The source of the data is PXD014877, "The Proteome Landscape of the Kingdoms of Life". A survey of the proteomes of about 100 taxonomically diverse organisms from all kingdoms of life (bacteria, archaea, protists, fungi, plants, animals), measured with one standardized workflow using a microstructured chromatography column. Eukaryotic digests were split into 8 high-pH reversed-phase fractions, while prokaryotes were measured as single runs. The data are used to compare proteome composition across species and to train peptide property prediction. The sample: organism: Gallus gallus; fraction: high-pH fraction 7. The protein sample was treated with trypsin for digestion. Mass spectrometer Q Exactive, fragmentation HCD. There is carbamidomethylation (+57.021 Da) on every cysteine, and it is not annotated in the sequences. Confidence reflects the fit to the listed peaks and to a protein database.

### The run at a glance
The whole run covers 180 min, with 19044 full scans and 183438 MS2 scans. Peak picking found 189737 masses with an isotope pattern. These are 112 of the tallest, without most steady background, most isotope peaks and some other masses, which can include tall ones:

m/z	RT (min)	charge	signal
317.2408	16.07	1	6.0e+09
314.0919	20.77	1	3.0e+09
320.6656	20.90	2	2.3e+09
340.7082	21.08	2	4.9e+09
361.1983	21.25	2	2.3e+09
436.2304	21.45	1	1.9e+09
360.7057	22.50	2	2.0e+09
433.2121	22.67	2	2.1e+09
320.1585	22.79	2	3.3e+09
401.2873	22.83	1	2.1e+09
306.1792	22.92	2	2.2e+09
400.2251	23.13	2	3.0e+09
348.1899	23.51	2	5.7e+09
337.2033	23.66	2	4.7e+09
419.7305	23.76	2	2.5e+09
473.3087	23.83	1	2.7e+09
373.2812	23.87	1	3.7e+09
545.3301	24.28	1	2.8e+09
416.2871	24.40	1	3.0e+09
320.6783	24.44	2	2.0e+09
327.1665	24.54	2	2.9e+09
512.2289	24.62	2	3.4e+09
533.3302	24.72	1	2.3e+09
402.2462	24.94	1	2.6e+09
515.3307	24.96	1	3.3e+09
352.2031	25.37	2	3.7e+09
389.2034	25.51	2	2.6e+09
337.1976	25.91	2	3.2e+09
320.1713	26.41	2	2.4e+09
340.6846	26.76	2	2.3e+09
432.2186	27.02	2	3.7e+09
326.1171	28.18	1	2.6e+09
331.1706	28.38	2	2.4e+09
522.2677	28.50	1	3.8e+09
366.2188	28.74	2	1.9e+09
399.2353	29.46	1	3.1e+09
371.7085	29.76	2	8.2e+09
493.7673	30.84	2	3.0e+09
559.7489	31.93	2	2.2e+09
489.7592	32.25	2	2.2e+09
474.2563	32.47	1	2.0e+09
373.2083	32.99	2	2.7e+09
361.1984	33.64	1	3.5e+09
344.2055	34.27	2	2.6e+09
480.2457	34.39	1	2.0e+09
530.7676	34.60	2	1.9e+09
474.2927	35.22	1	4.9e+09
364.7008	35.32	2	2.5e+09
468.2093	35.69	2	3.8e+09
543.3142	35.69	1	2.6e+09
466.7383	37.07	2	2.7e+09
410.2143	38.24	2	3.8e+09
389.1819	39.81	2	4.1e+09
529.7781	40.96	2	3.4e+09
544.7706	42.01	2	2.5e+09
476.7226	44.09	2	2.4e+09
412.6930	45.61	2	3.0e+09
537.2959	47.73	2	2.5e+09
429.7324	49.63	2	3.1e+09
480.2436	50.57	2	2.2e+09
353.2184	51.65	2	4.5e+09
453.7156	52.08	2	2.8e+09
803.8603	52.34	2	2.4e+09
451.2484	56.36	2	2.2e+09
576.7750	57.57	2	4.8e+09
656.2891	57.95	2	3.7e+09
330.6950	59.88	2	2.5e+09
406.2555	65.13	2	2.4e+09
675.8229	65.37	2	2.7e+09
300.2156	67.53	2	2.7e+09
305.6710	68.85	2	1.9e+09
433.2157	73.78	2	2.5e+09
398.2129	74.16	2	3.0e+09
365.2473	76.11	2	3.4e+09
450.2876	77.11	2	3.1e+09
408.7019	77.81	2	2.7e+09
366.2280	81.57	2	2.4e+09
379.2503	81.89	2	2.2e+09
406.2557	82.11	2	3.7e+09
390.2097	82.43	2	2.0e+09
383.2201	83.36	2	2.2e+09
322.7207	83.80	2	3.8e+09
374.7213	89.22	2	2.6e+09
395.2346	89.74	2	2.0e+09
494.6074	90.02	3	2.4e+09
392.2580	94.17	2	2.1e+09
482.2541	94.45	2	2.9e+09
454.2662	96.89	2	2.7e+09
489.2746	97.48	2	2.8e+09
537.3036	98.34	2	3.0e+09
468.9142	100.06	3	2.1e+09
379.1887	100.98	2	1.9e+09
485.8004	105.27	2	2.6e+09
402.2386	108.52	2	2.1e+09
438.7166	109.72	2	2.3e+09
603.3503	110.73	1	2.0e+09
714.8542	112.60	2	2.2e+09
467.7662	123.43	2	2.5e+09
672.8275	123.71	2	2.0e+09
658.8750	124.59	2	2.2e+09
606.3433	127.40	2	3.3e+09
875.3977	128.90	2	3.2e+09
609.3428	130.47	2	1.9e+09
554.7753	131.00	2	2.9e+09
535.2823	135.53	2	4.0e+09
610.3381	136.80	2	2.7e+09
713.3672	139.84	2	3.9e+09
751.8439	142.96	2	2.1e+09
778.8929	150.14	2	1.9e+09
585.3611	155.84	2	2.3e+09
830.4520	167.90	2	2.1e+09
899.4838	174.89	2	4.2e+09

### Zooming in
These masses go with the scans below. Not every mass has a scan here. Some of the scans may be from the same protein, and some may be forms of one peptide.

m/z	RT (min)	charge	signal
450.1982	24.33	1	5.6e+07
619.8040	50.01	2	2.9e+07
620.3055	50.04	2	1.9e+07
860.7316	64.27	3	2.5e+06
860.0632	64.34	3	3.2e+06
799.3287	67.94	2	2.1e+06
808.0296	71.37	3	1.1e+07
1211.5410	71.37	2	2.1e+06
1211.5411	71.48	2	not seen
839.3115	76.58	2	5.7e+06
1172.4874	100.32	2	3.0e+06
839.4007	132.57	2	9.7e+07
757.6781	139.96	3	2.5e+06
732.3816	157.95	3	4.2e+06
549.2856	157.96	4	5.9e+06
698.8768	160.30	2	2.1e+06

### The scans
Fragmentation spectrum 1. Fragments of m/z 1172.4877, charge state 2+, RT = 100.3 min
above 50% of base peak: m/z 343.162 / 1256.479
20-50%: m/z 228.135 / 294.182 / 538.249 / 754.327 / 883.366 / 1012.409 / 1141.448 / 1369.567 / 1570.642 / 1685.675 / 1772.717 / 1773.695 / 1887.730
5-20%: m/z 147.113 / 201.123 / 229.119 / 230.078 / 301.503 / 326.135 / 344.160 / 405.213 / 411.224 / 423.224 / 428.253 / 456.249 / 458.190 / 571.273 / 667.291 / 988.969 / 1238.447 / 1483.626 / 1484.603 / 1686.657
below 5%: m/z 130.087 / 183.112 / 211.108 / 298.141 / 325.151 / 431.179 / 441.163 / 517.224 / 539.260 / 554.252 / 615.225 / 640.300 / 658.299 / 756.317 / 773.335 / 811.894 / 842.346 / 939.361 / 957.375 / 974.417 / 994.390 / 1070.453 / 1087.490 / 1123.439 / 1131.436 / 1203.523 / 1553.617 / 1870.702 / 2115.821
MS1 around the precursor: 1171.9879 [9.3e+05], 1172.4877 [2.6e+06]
Ranked matches:
1. LNDLDSDSNLDEEESEDEFK via the M+1 peak (confident)
Explained peaks: 147.11: y1; 294.18: y2; 423.22: y3; 538.25: y4; 667.29: y5; 754.33: y6; 883.37: y7; 1012.41: y8; 1141.45: y9; 1256.48: y10; 1369.57: y11; 1483.63: y12; 1570.64: y13; 1685.68: y14; 1772.72: y15; 1887.73: y16; 2115.82: y18; 228.14: b2; 343.16: b3; 456.25: b4; 571.27: b5; 658.30: b6; 773.34: b7; 974.42: b9; 1087.49: b10; 130.09: y1-NH3; 405.21: y3-H2O; 994.39: y8-H2O; 1123.44: y9-H2O; 1238.45: y10-H2O; 1553.62: y13-NH3; 1870.70: y16-NH3; 211.11: b2-NH3; 325.15: b3-H2O; 326.14: b3-NH3; 554.25: b5-NH3; 640.30: b6-H2O; 756.32: b7-NH3; 842.35: b8-H2O; 957.38: b9-NH3; 1070.45: b10-NH3; 428.25: a4; 201.12: int. DL-CO; 229.12: int. DL; 230.08: int. ND; 431.18: int. DLDS; 458.19: int. NDLD

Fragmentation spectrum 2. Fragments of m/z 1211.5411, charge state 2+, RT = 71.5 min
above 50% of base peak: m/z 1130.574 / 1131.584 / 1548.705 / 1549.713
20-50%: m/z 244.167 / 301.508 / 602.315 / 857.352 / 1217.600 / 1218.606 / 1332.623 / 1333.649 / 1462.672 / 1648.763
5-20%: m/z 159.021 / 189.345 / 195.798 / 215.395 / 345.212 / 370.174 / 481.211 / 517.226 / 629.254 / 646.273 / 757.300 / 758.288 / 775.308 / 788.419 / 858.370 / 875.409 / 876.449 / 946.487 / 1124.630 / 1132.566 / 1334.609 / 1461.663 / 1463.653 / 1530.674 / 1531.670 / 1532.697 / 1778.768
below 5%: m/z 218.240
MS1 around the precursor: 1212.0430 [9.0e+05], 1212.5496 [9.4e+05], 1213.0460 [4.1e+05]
Ranked matches:
1. ANTTEEEVSEDSPSASSVEQTPK (confident)
Explained peaks: 244.17: y2; 345.21: y3; 602.32: y5; 788.42: y7; 946.49: y9; 1130.57: y11; 1217.60: y12; 1332.62: y13; 1461.66: y14; 1548.71: y15; 517.23: b5; 646.27: b6; 775.31: b7; 1530.67: y15-H2O; 1531.67: y15-NH3; 370.17: b4-H2O; 757.30: b7-H2O; 758.29: b7-NH3; 857.35: b8-NH3; 1131.58: y11 M+1

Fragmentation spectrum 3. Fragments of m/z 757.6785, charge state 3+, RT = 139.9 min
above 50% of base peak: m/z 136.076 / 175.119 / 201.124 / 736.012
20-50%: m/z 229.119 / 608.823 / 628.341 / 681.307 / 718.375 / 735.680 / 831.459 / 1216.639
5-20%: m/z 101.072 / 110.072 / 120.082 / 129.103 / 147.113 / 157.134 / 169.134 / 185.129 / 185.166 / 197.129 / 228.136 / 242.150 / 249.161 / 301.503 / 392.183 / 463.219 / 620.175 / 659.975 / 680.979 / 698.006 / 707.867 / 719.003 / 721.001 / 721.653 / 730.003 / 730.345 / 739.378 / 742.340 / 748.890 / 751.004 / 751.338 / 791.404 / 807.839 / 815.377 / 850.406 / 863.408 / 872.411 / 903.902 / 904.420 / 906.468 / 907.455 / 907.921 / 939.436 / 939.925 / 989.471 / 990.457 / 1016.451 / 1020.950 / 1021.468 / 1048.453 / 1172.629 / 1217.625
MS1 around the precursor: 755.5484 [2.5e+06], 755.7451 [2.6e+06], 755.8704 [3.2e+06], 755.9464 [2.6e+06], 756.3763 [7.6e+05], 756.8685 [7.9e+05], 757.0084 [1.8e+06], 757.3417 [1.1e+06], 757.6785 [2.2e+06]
Ranked matches: not identified

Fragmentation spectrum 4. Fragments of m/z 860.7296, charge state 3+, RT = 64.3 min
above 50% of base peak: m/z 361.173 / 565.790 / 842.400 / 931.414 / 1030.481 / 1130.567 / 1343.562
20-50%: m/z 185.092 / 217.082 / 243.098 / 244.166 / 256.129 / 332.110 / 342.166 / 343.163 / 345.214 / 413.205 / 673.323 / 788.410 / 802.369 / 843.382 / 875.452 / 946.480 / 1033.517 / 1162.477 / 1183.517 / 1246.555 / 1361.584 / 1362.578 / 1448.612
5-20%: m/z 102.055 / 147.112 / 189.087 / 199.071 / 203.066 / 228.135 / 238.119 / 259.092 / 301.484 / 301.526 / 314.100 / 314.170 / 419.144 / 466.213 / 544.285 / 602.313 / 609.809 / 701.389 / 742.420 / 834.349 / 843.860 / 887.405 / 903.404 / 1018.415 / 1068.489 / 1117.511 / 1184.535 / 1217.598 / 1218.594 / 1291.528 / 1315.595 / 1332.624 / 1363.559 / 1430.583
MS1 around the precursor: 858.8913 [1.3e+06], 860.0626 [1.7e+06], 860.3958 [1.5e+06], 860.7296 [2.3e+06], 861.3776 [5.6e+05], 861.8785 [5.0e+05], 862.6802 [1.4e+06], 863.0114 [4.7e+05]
Ranked matches:
1. RANTTEEEVSEDSPSASSVEQTPK via the M+2 peak (confident)
Explained peaks: 147.11: y1; 244.17: y2; 345.21: y3; 602.31: y5; 701.39: y6; 788.41: y7; 875.45: y8; 946.48: y9; 1033.52: y10; 1130.57: y11; 565.79: y11 2+; 1217.60: y12; 1332.62: y13; 1068.49: y20 2+; 544.29: b5; 673.32: b6; 802.37: b7; 931.41: b8; 466.21: b8 2+; 1030.48: b9; 1117.51: b10; 1246.56: b11; 1361.58: b12; 1448.61: b13; 228.14: y4-H2O 2+; 1315.60: y13-NH3; 1343.56: b12-H2O; 1430.58: b13-H2O; 843.86: b16-NH3 2+; 185.09: int. SP; 189.09: int. SE-CO; 199.07: int. SE-H2O; 203.07: int. DS; 217.08: int. SE; 238.12: int. PSA-H2O; 256.13: int. PSA; 259.09: int. EE; 314.10: int. SED-H2O; 332.11: int. SED; 343.16: int. SPSA; 419.14: int. SEDS; 102.06: E immonium; 1218.59: y12 M+1; 1362.58: b12 M+1

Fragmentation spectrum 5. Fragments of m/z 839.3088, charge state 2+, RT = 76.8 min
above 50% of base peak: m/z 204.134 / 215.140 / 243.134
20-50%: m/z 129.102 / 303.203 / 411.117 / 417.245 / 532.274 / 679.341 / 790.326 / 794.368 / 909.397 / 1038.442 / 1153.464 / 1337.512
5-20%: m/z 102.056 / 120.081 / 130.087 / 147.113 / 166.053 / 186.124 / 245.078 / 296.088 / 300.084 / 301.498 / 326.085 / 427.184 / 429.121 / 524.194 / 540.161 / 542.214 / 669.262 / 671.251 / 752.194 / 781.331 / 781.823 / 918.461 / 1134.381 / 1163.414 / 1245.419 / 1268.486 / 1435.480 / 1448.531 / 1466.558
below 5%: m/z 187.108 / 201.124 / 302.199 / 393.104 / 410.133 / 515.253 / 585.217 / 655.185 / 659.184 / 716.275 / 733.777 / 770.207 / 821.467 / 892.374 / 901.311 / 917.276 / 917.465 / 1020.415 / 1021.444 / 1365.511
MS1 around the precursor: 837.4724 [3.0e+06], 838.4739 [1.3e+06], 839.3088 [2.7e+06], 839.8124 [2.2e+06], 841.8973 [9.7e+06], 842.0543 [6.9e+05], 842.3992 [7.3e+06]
Ranked matches:
1. IES[Phospho]DDEDDFDNVGK (confident)
Explained peaks: 147.11: y1; 204.13: y2; 303.20: y3; 417.25: y4; 532.27: y5; 679.34: y6; 794.37: y7; 909.40: y8; 1038.44: y9; 1153.46: y10; 1268.49: y11; 1435.48: y12; 243.13: b2; 410.13: b3; 129.10: y1-H2O; 130.09: y1-NH3; 186.12: y2-H2O; 187.11: y2-NH3; 892.37: y8-NH3; 1337.51: y12-H3PO4; 669.26: y12-H3PO4 2+; 1466.56: y13-H3PO4; 733.78: y13-H3PO4 2+; 427.18: b4-H3PO4; 542.21: b5-H3PO4; 671.25: b6-H3PO4; 901.31: b8-H3PO4; 215.14: a2; 790.33: p-H3PO4 2+; 245.08: int. DE; 102.06: E immonium; 120.08: F immonium

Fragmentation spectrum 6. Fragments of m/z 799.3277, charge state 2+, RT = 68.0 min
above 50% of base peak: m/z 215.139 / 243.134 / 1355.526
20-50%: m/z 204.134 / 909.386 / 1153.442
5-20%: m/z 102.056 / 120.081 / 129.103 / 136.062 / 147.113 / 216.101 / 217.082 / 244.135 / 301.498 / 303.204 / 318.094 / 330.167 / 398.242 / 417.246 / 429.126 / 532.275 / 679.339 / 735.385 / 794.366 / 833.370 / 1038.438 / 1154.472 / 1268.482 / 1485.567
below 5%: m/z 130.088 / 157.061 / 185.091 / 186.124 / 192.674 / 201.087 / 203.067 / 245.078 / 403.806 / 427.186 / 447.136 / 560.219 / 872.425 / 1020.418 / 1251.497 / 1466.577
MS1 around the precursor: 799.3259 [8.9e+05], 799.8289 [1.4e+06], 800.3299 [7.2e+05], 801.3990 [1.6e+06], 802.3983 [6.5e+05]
Against scan 5, the neutral mass is about 79.96 Da lighter. Recurring here: that scan's y3, y4, y5, y6, y7, y8, y9 and y11. Shifted by that mass: that scan's b3 to 330.17, y12 to 1355.53.
Ranked matches:
1. IESDDEDDFDNVGK (confident)
Explained peaks: 147.11: y1; 204.13: y2; 303.20: y3; 417.25: y4; 532.28: y5; 679.34: y6; 794.37: y7; 909.39: y8; 1038.44: y9; 1268.48: y11; 1355.53: y12; 243.13: b2; 330.17: b3; 560.22: b5; 129.10: y1-H2O; 130.09: y1-NH3; 186.12: y2-H2O; 1020.42: y9-H2O; 427.19: b4-H2O; 215.14: a2; 203.07: int. SD; 217.08: int. ES; 245.08: int. DE; 318.09: int. SDD; 447.14: int. ESDD; 102.06: E immonium; 120.08: F immonium

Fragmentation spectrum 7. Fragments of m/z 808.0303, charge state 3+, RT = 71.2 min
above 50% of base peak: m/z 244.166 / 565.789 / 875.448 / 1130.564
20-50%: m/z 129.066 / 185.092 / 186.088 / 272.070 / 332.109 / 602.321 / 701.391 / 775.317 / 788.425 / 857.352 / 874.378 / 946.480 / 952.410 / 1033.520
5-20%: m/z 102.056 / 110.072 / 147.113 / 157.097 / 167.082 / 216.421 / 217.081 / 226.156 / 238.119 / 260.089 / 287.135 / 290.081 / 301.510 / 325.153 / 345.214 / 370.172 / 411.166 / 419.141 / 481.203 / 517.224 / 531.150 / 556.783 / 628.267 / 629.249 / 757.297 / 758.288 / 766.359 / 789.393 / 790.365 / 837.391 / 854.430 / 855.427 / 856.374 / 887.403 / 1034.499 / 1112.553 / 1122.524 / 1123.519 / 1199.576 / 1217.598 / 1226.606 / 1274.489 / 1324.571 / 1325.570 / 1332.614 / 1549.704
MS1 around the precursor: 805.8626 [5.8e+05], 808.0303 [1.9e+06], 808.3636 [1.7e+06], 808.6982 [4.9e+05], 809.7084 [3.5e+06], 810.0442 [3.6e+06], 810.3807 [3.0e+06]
Same neutral mass as scan 2, in a different charge state and at about the same time. Recurring here: scan 2's y2, y3, y5, y7, y9, y11, y12 and y13.
Ranked matches:
1. ANTTEEEVSEDSPSASSVEQTPK (confident)
Explained peaks: 147.11: y1; 244.17: y2; 345.21: y3; 602.32: y5; 701.39: y6; 788.43: y7; 875.45: y8; 946.48: y9; 1033.52: y10; 1130.56: y11; 565.79: y11 2+; 1217.60: y12; 1332.61: y13; 186.09: b2; 287.14: b3; 517.22: b5; 775.32: b7; 874.38: b8; 226.16: y2-H2O; 1112.55: y11-H2O; 556.78: y11-H2O 2+; 1199.58: y12-H2O; 370.17: b4-H2O; 628.27: b6-H2O; 629.25: b6-NH3; 757.30: b7-H2O; 758.29: b7-NH3; 856.37: b8-H2O; 857.35: b8-NH3; 1274.49: b12-H2O; 157.10: int. SP-CO; 167.08: int. SP-H2O; 185.09: int. SP; 217.08: int. SE; 332.11: int. SED; 419.14: int. SEDS; 102.06: E immonium

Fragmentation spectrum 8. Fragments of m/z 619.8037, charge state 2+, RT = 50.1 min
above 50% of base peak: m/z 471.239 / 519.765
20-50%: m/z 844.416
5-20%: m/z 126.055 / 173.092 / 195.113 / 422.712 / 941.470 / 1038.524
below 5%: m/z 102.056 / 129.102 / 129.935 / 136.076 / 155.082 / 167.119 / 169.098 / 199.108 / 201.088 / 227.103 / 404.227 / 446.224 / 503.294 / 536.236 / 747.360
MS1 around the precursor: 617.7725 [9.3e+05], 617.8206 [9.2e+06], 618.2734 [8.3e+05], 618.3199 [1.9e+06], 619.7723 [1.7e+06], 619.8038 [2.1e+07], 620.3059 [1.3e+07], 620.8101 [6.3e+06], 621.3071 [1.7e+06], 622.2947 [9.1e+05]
Ranked matches:
1. AEPPPEDVTAGR (confident)
Explained peaks: 404.23: y4; 503.29: y5; 747.36: y7; 844.42: y8; 422.71: y8 2+; 941.47: y9; 471.24: y9 2+; 1038.52: y10; 519.77: y10 2+; 201.09: b2; 173.09: a2; 167.12: int. PP-CO; 195.11: int. PP; 199.11: int. EP-CO; 227.10: int. EP; 536.24: int. PPPED; 102.06: E immonium

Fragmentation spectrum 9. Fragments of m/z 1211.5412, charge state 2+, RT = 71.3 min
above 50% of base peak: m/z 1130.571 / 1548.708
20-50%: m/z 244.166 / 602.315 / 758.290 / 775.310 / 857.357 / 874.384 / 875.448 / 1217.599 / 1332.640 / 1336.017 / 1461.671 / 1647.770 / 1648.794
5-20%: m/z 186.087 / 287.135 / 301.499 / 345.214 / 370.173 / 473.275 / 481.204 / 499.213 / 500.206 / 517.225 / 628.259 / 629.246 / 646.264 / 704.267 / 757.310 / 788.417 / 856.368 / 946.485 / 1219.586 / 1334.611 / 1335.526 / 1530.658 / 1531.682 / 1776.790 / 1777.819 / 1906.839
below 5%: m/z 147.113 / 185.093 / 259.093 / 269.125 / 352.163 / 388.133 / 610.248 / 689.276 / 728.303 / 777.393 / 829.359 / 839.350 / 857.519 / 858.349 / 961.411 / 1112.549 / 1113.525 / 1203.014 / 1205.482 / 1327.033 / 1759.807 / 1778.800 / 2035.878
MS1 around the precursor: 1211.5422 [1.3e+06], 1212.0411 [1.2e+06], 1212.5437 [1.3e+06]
Same precursor as scan 2 and at about the same time. The peaks in common include scan 2's y5, y7, y9, y11, y12, y13, y14 and y15.
Ranked matches:
1. ANTTEEEVSEDSPSASSVEQTPK (confident)
Explained peaks: 147.11: y1; 244.17: y2; 345.21: y3; 473.28: y4; 602.32: y5; 788.42: y7; 875.45: y8; 946.49: y9; 1130.57: y11; 1217.60: y12; 1332.64: y13; 1461.67: y14; 1548.71: y15; 1647.77: y16; 186.09: b2; 287.14: b3; 517.23: b5; 646.26: b6; 775.31: b7; 874.38: b8; 961.41: b9; 1205.48: b11; 1112.55: y11-H2O; 1531.68: y15-NH3; 1759.81: y17-NH3; 269.13: b3-H2O; 370.17: b4-H2O; 499.21: b5-H2O; 500.21: b5-NH3; 628.26: b6-H2O; 629.25: b6-NH3; 757.31: b7-H2O; 758.29: b7-NH3; 856.37: b8-H2O; 857.36: b8-NH3; 1203.01: p-NH3 2+; 185.09: int. SP; 259.09: int. EE; 388.13: int. EEE

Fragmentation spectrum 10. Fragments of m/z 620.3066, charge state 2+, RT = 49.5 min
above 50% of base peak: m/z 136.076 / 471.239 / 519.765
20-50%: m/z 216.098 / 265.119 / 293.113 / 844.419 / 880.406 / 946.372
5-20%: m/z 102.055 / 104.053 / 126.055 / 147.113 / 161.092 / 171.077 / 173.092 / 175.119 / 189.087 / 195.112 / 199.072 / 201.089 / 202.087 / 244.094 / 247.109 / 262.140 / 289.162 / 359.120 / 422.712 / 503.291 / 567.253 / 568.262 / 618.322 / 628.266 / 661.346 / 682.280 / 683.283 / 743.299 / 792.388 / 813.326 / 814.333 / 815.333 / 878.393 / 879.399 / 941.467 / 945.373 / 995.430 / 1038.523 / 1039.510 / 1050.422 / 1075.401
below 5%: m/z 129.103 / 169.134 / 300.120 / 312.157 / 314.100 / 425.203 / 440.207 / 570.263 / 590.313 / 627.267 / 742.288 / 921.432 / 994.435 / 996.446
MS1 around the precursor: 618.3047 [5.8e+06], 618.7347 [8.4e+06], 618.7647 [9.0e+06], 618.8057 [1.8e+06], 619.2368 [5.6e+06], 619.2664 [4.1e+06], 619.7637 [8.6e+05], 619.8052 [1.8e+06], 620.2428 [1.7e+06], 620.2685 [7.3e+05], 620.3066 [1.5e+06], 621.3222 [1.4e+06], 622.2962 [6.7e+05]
Ranked matches:
1. AEPPPEDVTAGR via the M+1 peak (confident)
Explained peaks: 175.12: y1; 503.29: y5; 618.32: y6; 844.42: y8; 422.71: y8 2+; 941.47: y9; 471.24: y9 2+; 1038.52: y10; 519.77: y10 2+; 201.09: b2; 173.09: a2; 102.06: E immonium

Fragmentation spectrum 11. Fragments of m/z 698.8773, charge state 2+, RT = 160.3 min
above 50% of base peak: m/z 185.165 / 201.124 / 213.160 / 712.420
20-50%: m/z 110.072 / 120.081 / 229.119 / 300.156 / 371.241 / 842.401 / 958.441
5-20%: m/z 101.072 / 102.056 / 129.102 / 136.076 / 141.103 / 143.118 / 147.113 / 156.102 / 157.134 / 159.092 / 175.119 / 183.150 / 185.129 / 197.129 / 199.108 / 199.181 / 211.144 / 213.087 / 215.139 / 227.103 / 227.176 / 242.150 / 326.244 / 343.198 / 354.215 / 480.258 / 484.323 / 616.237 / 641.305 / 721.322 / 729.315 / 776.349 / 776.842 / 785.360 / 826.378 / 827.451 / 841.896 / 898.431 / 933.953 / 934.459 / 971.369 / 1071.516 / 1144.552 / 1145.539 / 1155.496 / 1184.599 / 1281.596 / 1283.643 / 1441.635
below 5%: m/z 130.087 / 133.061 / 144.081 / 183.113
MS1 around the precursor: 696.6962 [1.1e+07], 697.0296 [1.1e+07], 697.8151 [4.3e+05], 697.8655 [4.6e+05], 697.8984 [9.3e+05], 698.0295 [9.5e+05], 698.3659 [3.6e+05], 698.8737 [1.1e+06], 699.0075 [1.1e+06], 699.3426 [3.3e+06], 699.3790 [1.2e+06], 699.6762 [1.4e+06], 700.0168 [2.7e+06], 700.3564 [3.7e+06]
Ranked matches:
1. IVLLDESFHPLN (confident)
Explained peaks: 133.06: y1; 343.20: y3; 480.26: y4; 1071.52: y9; 1184.60: y10; 213.16: b2; 326.24: b3; 229.12: y2-NH3; 826.38: y7-NH3; 185.17: a2; 102.06: E immonium; 110.07: H immonium; 120.08: F immonium

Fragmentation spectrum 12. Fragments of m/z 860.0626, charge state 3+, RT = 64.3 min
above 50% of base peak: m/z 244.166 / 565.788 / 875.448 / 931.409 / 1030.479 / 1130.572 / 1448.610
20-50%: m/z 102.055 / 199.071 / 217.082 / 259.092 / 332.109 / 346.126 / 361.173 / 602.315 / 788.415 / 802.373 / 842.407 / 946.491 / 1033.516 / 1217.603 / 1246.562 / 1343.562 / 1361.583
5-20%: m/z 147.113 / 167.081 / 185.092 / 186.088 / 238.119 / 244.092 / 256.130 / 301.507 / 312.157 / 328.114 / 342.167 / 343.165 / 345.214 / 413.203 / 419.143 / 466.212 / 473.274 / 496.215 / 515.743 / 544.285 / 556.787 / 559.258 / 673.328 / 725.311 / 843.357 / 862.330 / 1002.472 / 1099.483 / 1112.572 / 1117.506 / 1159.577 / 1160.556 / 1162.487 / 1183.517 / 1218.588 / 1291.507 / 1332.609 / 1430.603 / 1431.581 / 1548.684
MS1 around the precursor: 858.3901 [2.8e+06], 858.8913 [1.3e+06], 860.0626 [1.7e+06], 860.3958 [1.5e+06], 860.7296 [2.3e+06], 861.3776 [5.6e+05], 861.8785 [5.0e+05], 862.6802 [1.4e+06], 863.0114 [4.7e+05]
Relative to scan 7, the neutral mass is about 156.10 Da heavier. The peaks in common include scan 7's y5, y7, y8, y9, y10, y11, y11 2+ and y12. Moved by the same mass: that scan's b5 to 673.33 (b6 here), b7 to 931.41 (b8 here), b8 to 1030.48 (b9 here).
Ranked matches:
1. RANTTEEEVSEDSPSASSVEQTPK (confident)
Explained peaks: 147.11: y1; 244.17: y2; 345.21: y3; 473.27: y4; 602.32: y5; 788.42: y7; 875.45: y8; 946.49: y9; 1033.52: y10; 1130.57: y11; 565.79: y11 2+; 1217.60: y12; 544.29: b5; 673.33: b6; 802.37: b7; 931.41: b8; 466.21: b8 2+; 1030.48: b9; 515.74: b9 2+; 1117.51: b10; 559.26: b10 2+; 1246.56: b11; 1361.58: b12; 1448.61: b13; 1112.57: y11-H2O; 556.79: y11-H2O 2+; 1343.56: b12-H2O; 1430.60: b13-H2O; 1431.58: b13-NH3; 843.36: b16-H2O 2+; 167.08: int. SP-H2O; 185.09: int. SP; 186.09: int. AN; 199.07: int. SE-H2O; 217.08: int. SE; 238.12: int. PSA-H2O; 256.13: int. PSA; 259.09: int. EE; 332.11: int. SED; 343.17: int. SPSA; 419.14: int. SEDS; 102.06: E immonium

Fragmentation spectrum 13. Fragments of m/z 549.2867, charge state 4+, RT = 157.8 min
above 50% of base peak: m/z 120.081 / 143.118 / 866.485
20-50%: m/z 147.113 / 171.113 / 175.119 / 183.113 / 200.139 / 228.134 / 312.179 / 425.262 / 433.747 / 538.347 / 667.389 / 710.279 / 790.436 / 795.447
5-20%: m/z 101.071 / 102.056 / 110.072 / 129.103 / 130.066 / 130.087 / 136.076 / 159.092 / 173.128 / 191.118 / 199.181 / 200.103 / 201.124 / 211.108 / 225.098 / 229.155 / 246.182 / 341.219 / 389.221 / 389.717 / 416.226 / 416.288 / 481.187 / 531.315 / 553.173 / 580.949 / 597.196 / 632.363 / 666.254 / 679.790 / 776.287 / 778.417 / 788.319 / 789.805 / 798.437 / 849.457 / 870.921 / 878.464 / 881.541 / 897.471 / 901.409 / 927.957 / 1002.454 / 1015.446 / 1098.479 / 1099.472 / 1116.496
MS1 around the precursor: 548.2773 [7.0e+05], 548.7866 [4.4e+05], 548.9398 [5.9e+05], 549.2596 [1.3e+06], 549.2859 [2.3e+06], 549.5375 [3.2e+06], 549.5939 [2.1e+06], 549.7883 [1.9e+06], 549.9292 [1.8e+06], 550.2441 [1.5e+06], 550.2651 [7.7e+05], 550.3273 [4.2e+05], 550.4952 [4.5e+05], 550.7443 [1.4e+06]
Ranked matches:
1. INLLSHDYGDTVAQELLHR (confident)
Explained peaks: 175.12: y1; 312.18: y2; 425.26: y3; 538.35: y4; 667.39: y5; 795.45: y6; 866.49: y7; 433.75: y7 2+; 870.92: y15 2+; 580.95: y15 3+; 228.13: b2; 341.22: b3; 778.42: y6-NH3; 389.22: y6-H2O 2+; 389.72: y6-NH3 2+; 849.46: y7-NH3; 211.11: b2-NH3; 200.14: a2; 143.12: int. VA-CO; 171.11: int. VA; 173.13: int. LS-CO; 183.11: int. LS-H2O; 200.10: int. AQ; 201.12: int. LS; 225.10: int. SH; 101.07: Q immonium; 102.06: E immonium; 110.07: H immonium; 136.08: Y immonium

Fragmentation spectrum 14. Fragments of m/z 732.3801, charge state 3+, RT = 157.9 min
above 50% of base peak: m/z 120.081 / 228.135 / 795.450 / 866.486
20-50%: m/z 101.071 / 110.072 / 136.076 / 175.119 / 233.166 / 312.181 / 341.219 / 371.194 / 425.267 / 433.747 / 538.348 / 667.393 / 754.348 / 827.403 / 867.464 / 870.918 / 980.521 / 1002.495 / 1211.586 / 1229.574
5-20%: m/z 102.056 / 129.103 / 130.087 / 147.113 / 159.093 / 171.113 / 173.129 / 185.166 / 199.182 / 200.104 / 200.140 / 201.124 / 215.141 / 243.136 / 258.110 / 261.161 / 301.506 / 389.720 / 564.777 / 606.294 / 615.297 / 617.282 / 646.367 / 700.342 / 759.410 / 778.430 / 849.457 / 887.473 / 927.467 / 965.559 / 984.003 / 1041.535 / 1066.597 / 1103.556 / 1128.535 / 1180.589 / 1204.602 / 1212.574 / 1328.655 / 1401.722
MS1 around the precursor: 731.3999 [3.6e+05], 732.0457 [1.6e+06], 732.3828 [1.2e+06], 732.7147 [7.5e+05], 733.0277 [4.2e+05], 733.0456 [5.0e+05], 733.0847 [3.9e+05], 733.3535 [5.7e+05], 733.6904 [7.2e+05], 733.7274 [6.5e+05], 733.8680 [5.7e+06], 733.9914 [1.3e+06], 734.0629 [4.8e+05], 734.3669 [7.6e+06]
Ranked matches:
1. INLLSHDYGDTVAQELLHR via the M+1 peak (confident)
Explained peaks: 175.12: y1; 312.18: y2; 425.27: y3; 538.35: y4; 667.39: y5; 795.45: y6; 866.49: y7; 433.75: y7 2+; 965.56: y8; 1066.60: y9; 1401.72: y12; 827.40: y14 2+; 870.92: y15 2+; 927.47: y16 2+; 984.00: y17 2+; 228.14: b2; 341.22: b3; 1128.54: b10; 564.78: b10 2+; 1229.57: b11; 615.30: b11 2+; 1328.66: b12; 700.34: b13 2+; 261.16: y4-NH3 2+; 778.43: y6-NH3; 389.72: y6-NH3 2+; 849.46: y7-NH3; 1211.59: b11-H2O; 1212.57: b11-NH3; 606.29: b11-H2O 2+; 200.14: a2; 171.11: int. VA; 173.13: int. LS-CO; 200.10: int. AQ; 201.12: int. LS; 215.14: int. EL-CO; 243.14: int. EL; 258.11: int. QE; 371.19: int. QEL; 101.07: Q immonium; 102.06: E immonium; 110.07: H immonium; 136.08: Y immonium

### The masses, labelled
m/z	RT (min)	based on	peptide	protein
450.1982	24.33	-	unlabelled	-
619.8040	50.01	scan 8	AEPPPEDVTAGR	RSF1
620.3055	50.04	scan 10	AEPPPEDVTAGR via the M+1 peak	RSF1
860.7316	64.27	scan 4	RANTTEEEVSEDSPSASSVEQTPK via the M+2 peak	CDKN1B
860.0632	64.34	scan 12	RANTTEEEVSEDSPSASSVEQTPK	CDKN1B
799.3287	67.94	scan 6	IESDDEDDFDNVGK	RSF1
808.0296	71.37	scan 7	ANTTEEEVSEDSPSASSVEQTPK	CDKN1B
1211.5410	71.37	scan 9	ANTTEEEVSEDSPSASSVEQTPK	CDKN1B
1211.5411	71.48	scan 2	ANTTEEEVSEDSPSASSVEQTPK	CDKN1B
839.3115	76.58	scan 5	IES[Phospho]DDEDDFDNVGK	RSF1
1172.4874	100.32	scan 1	LNDLDSDSNLDEEESEDEFK via the M+1 peak	RSF1
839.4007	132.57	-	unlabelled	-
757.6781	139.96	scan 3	unlabelled	-
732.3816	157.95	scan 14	INLLSHDYGDTVAQELLHR via the M+1 peak	MEST
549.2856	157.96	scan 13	INLLSHDYGDTVAQELLHR	MEST
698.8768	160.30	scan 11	IVLLDESFHPLN	A2M

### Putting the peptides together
- Scans 1, 5, 6, 8 and 10: 3 peptides of Remodeling and spacing factor 1 (RSF1, A0A8V0XDX9). These scans cover residues 754-765, 1075-1094 and 1327-1340 of its 1424 residues.
- Scans 2, 4, 7, 9 and 12: 2 peptides of Cyclin-dependent kinase inhibitor 1B (CDKN1B, A0A8V0ZMY3). These scans cover residues 166-189 of its 251 residues.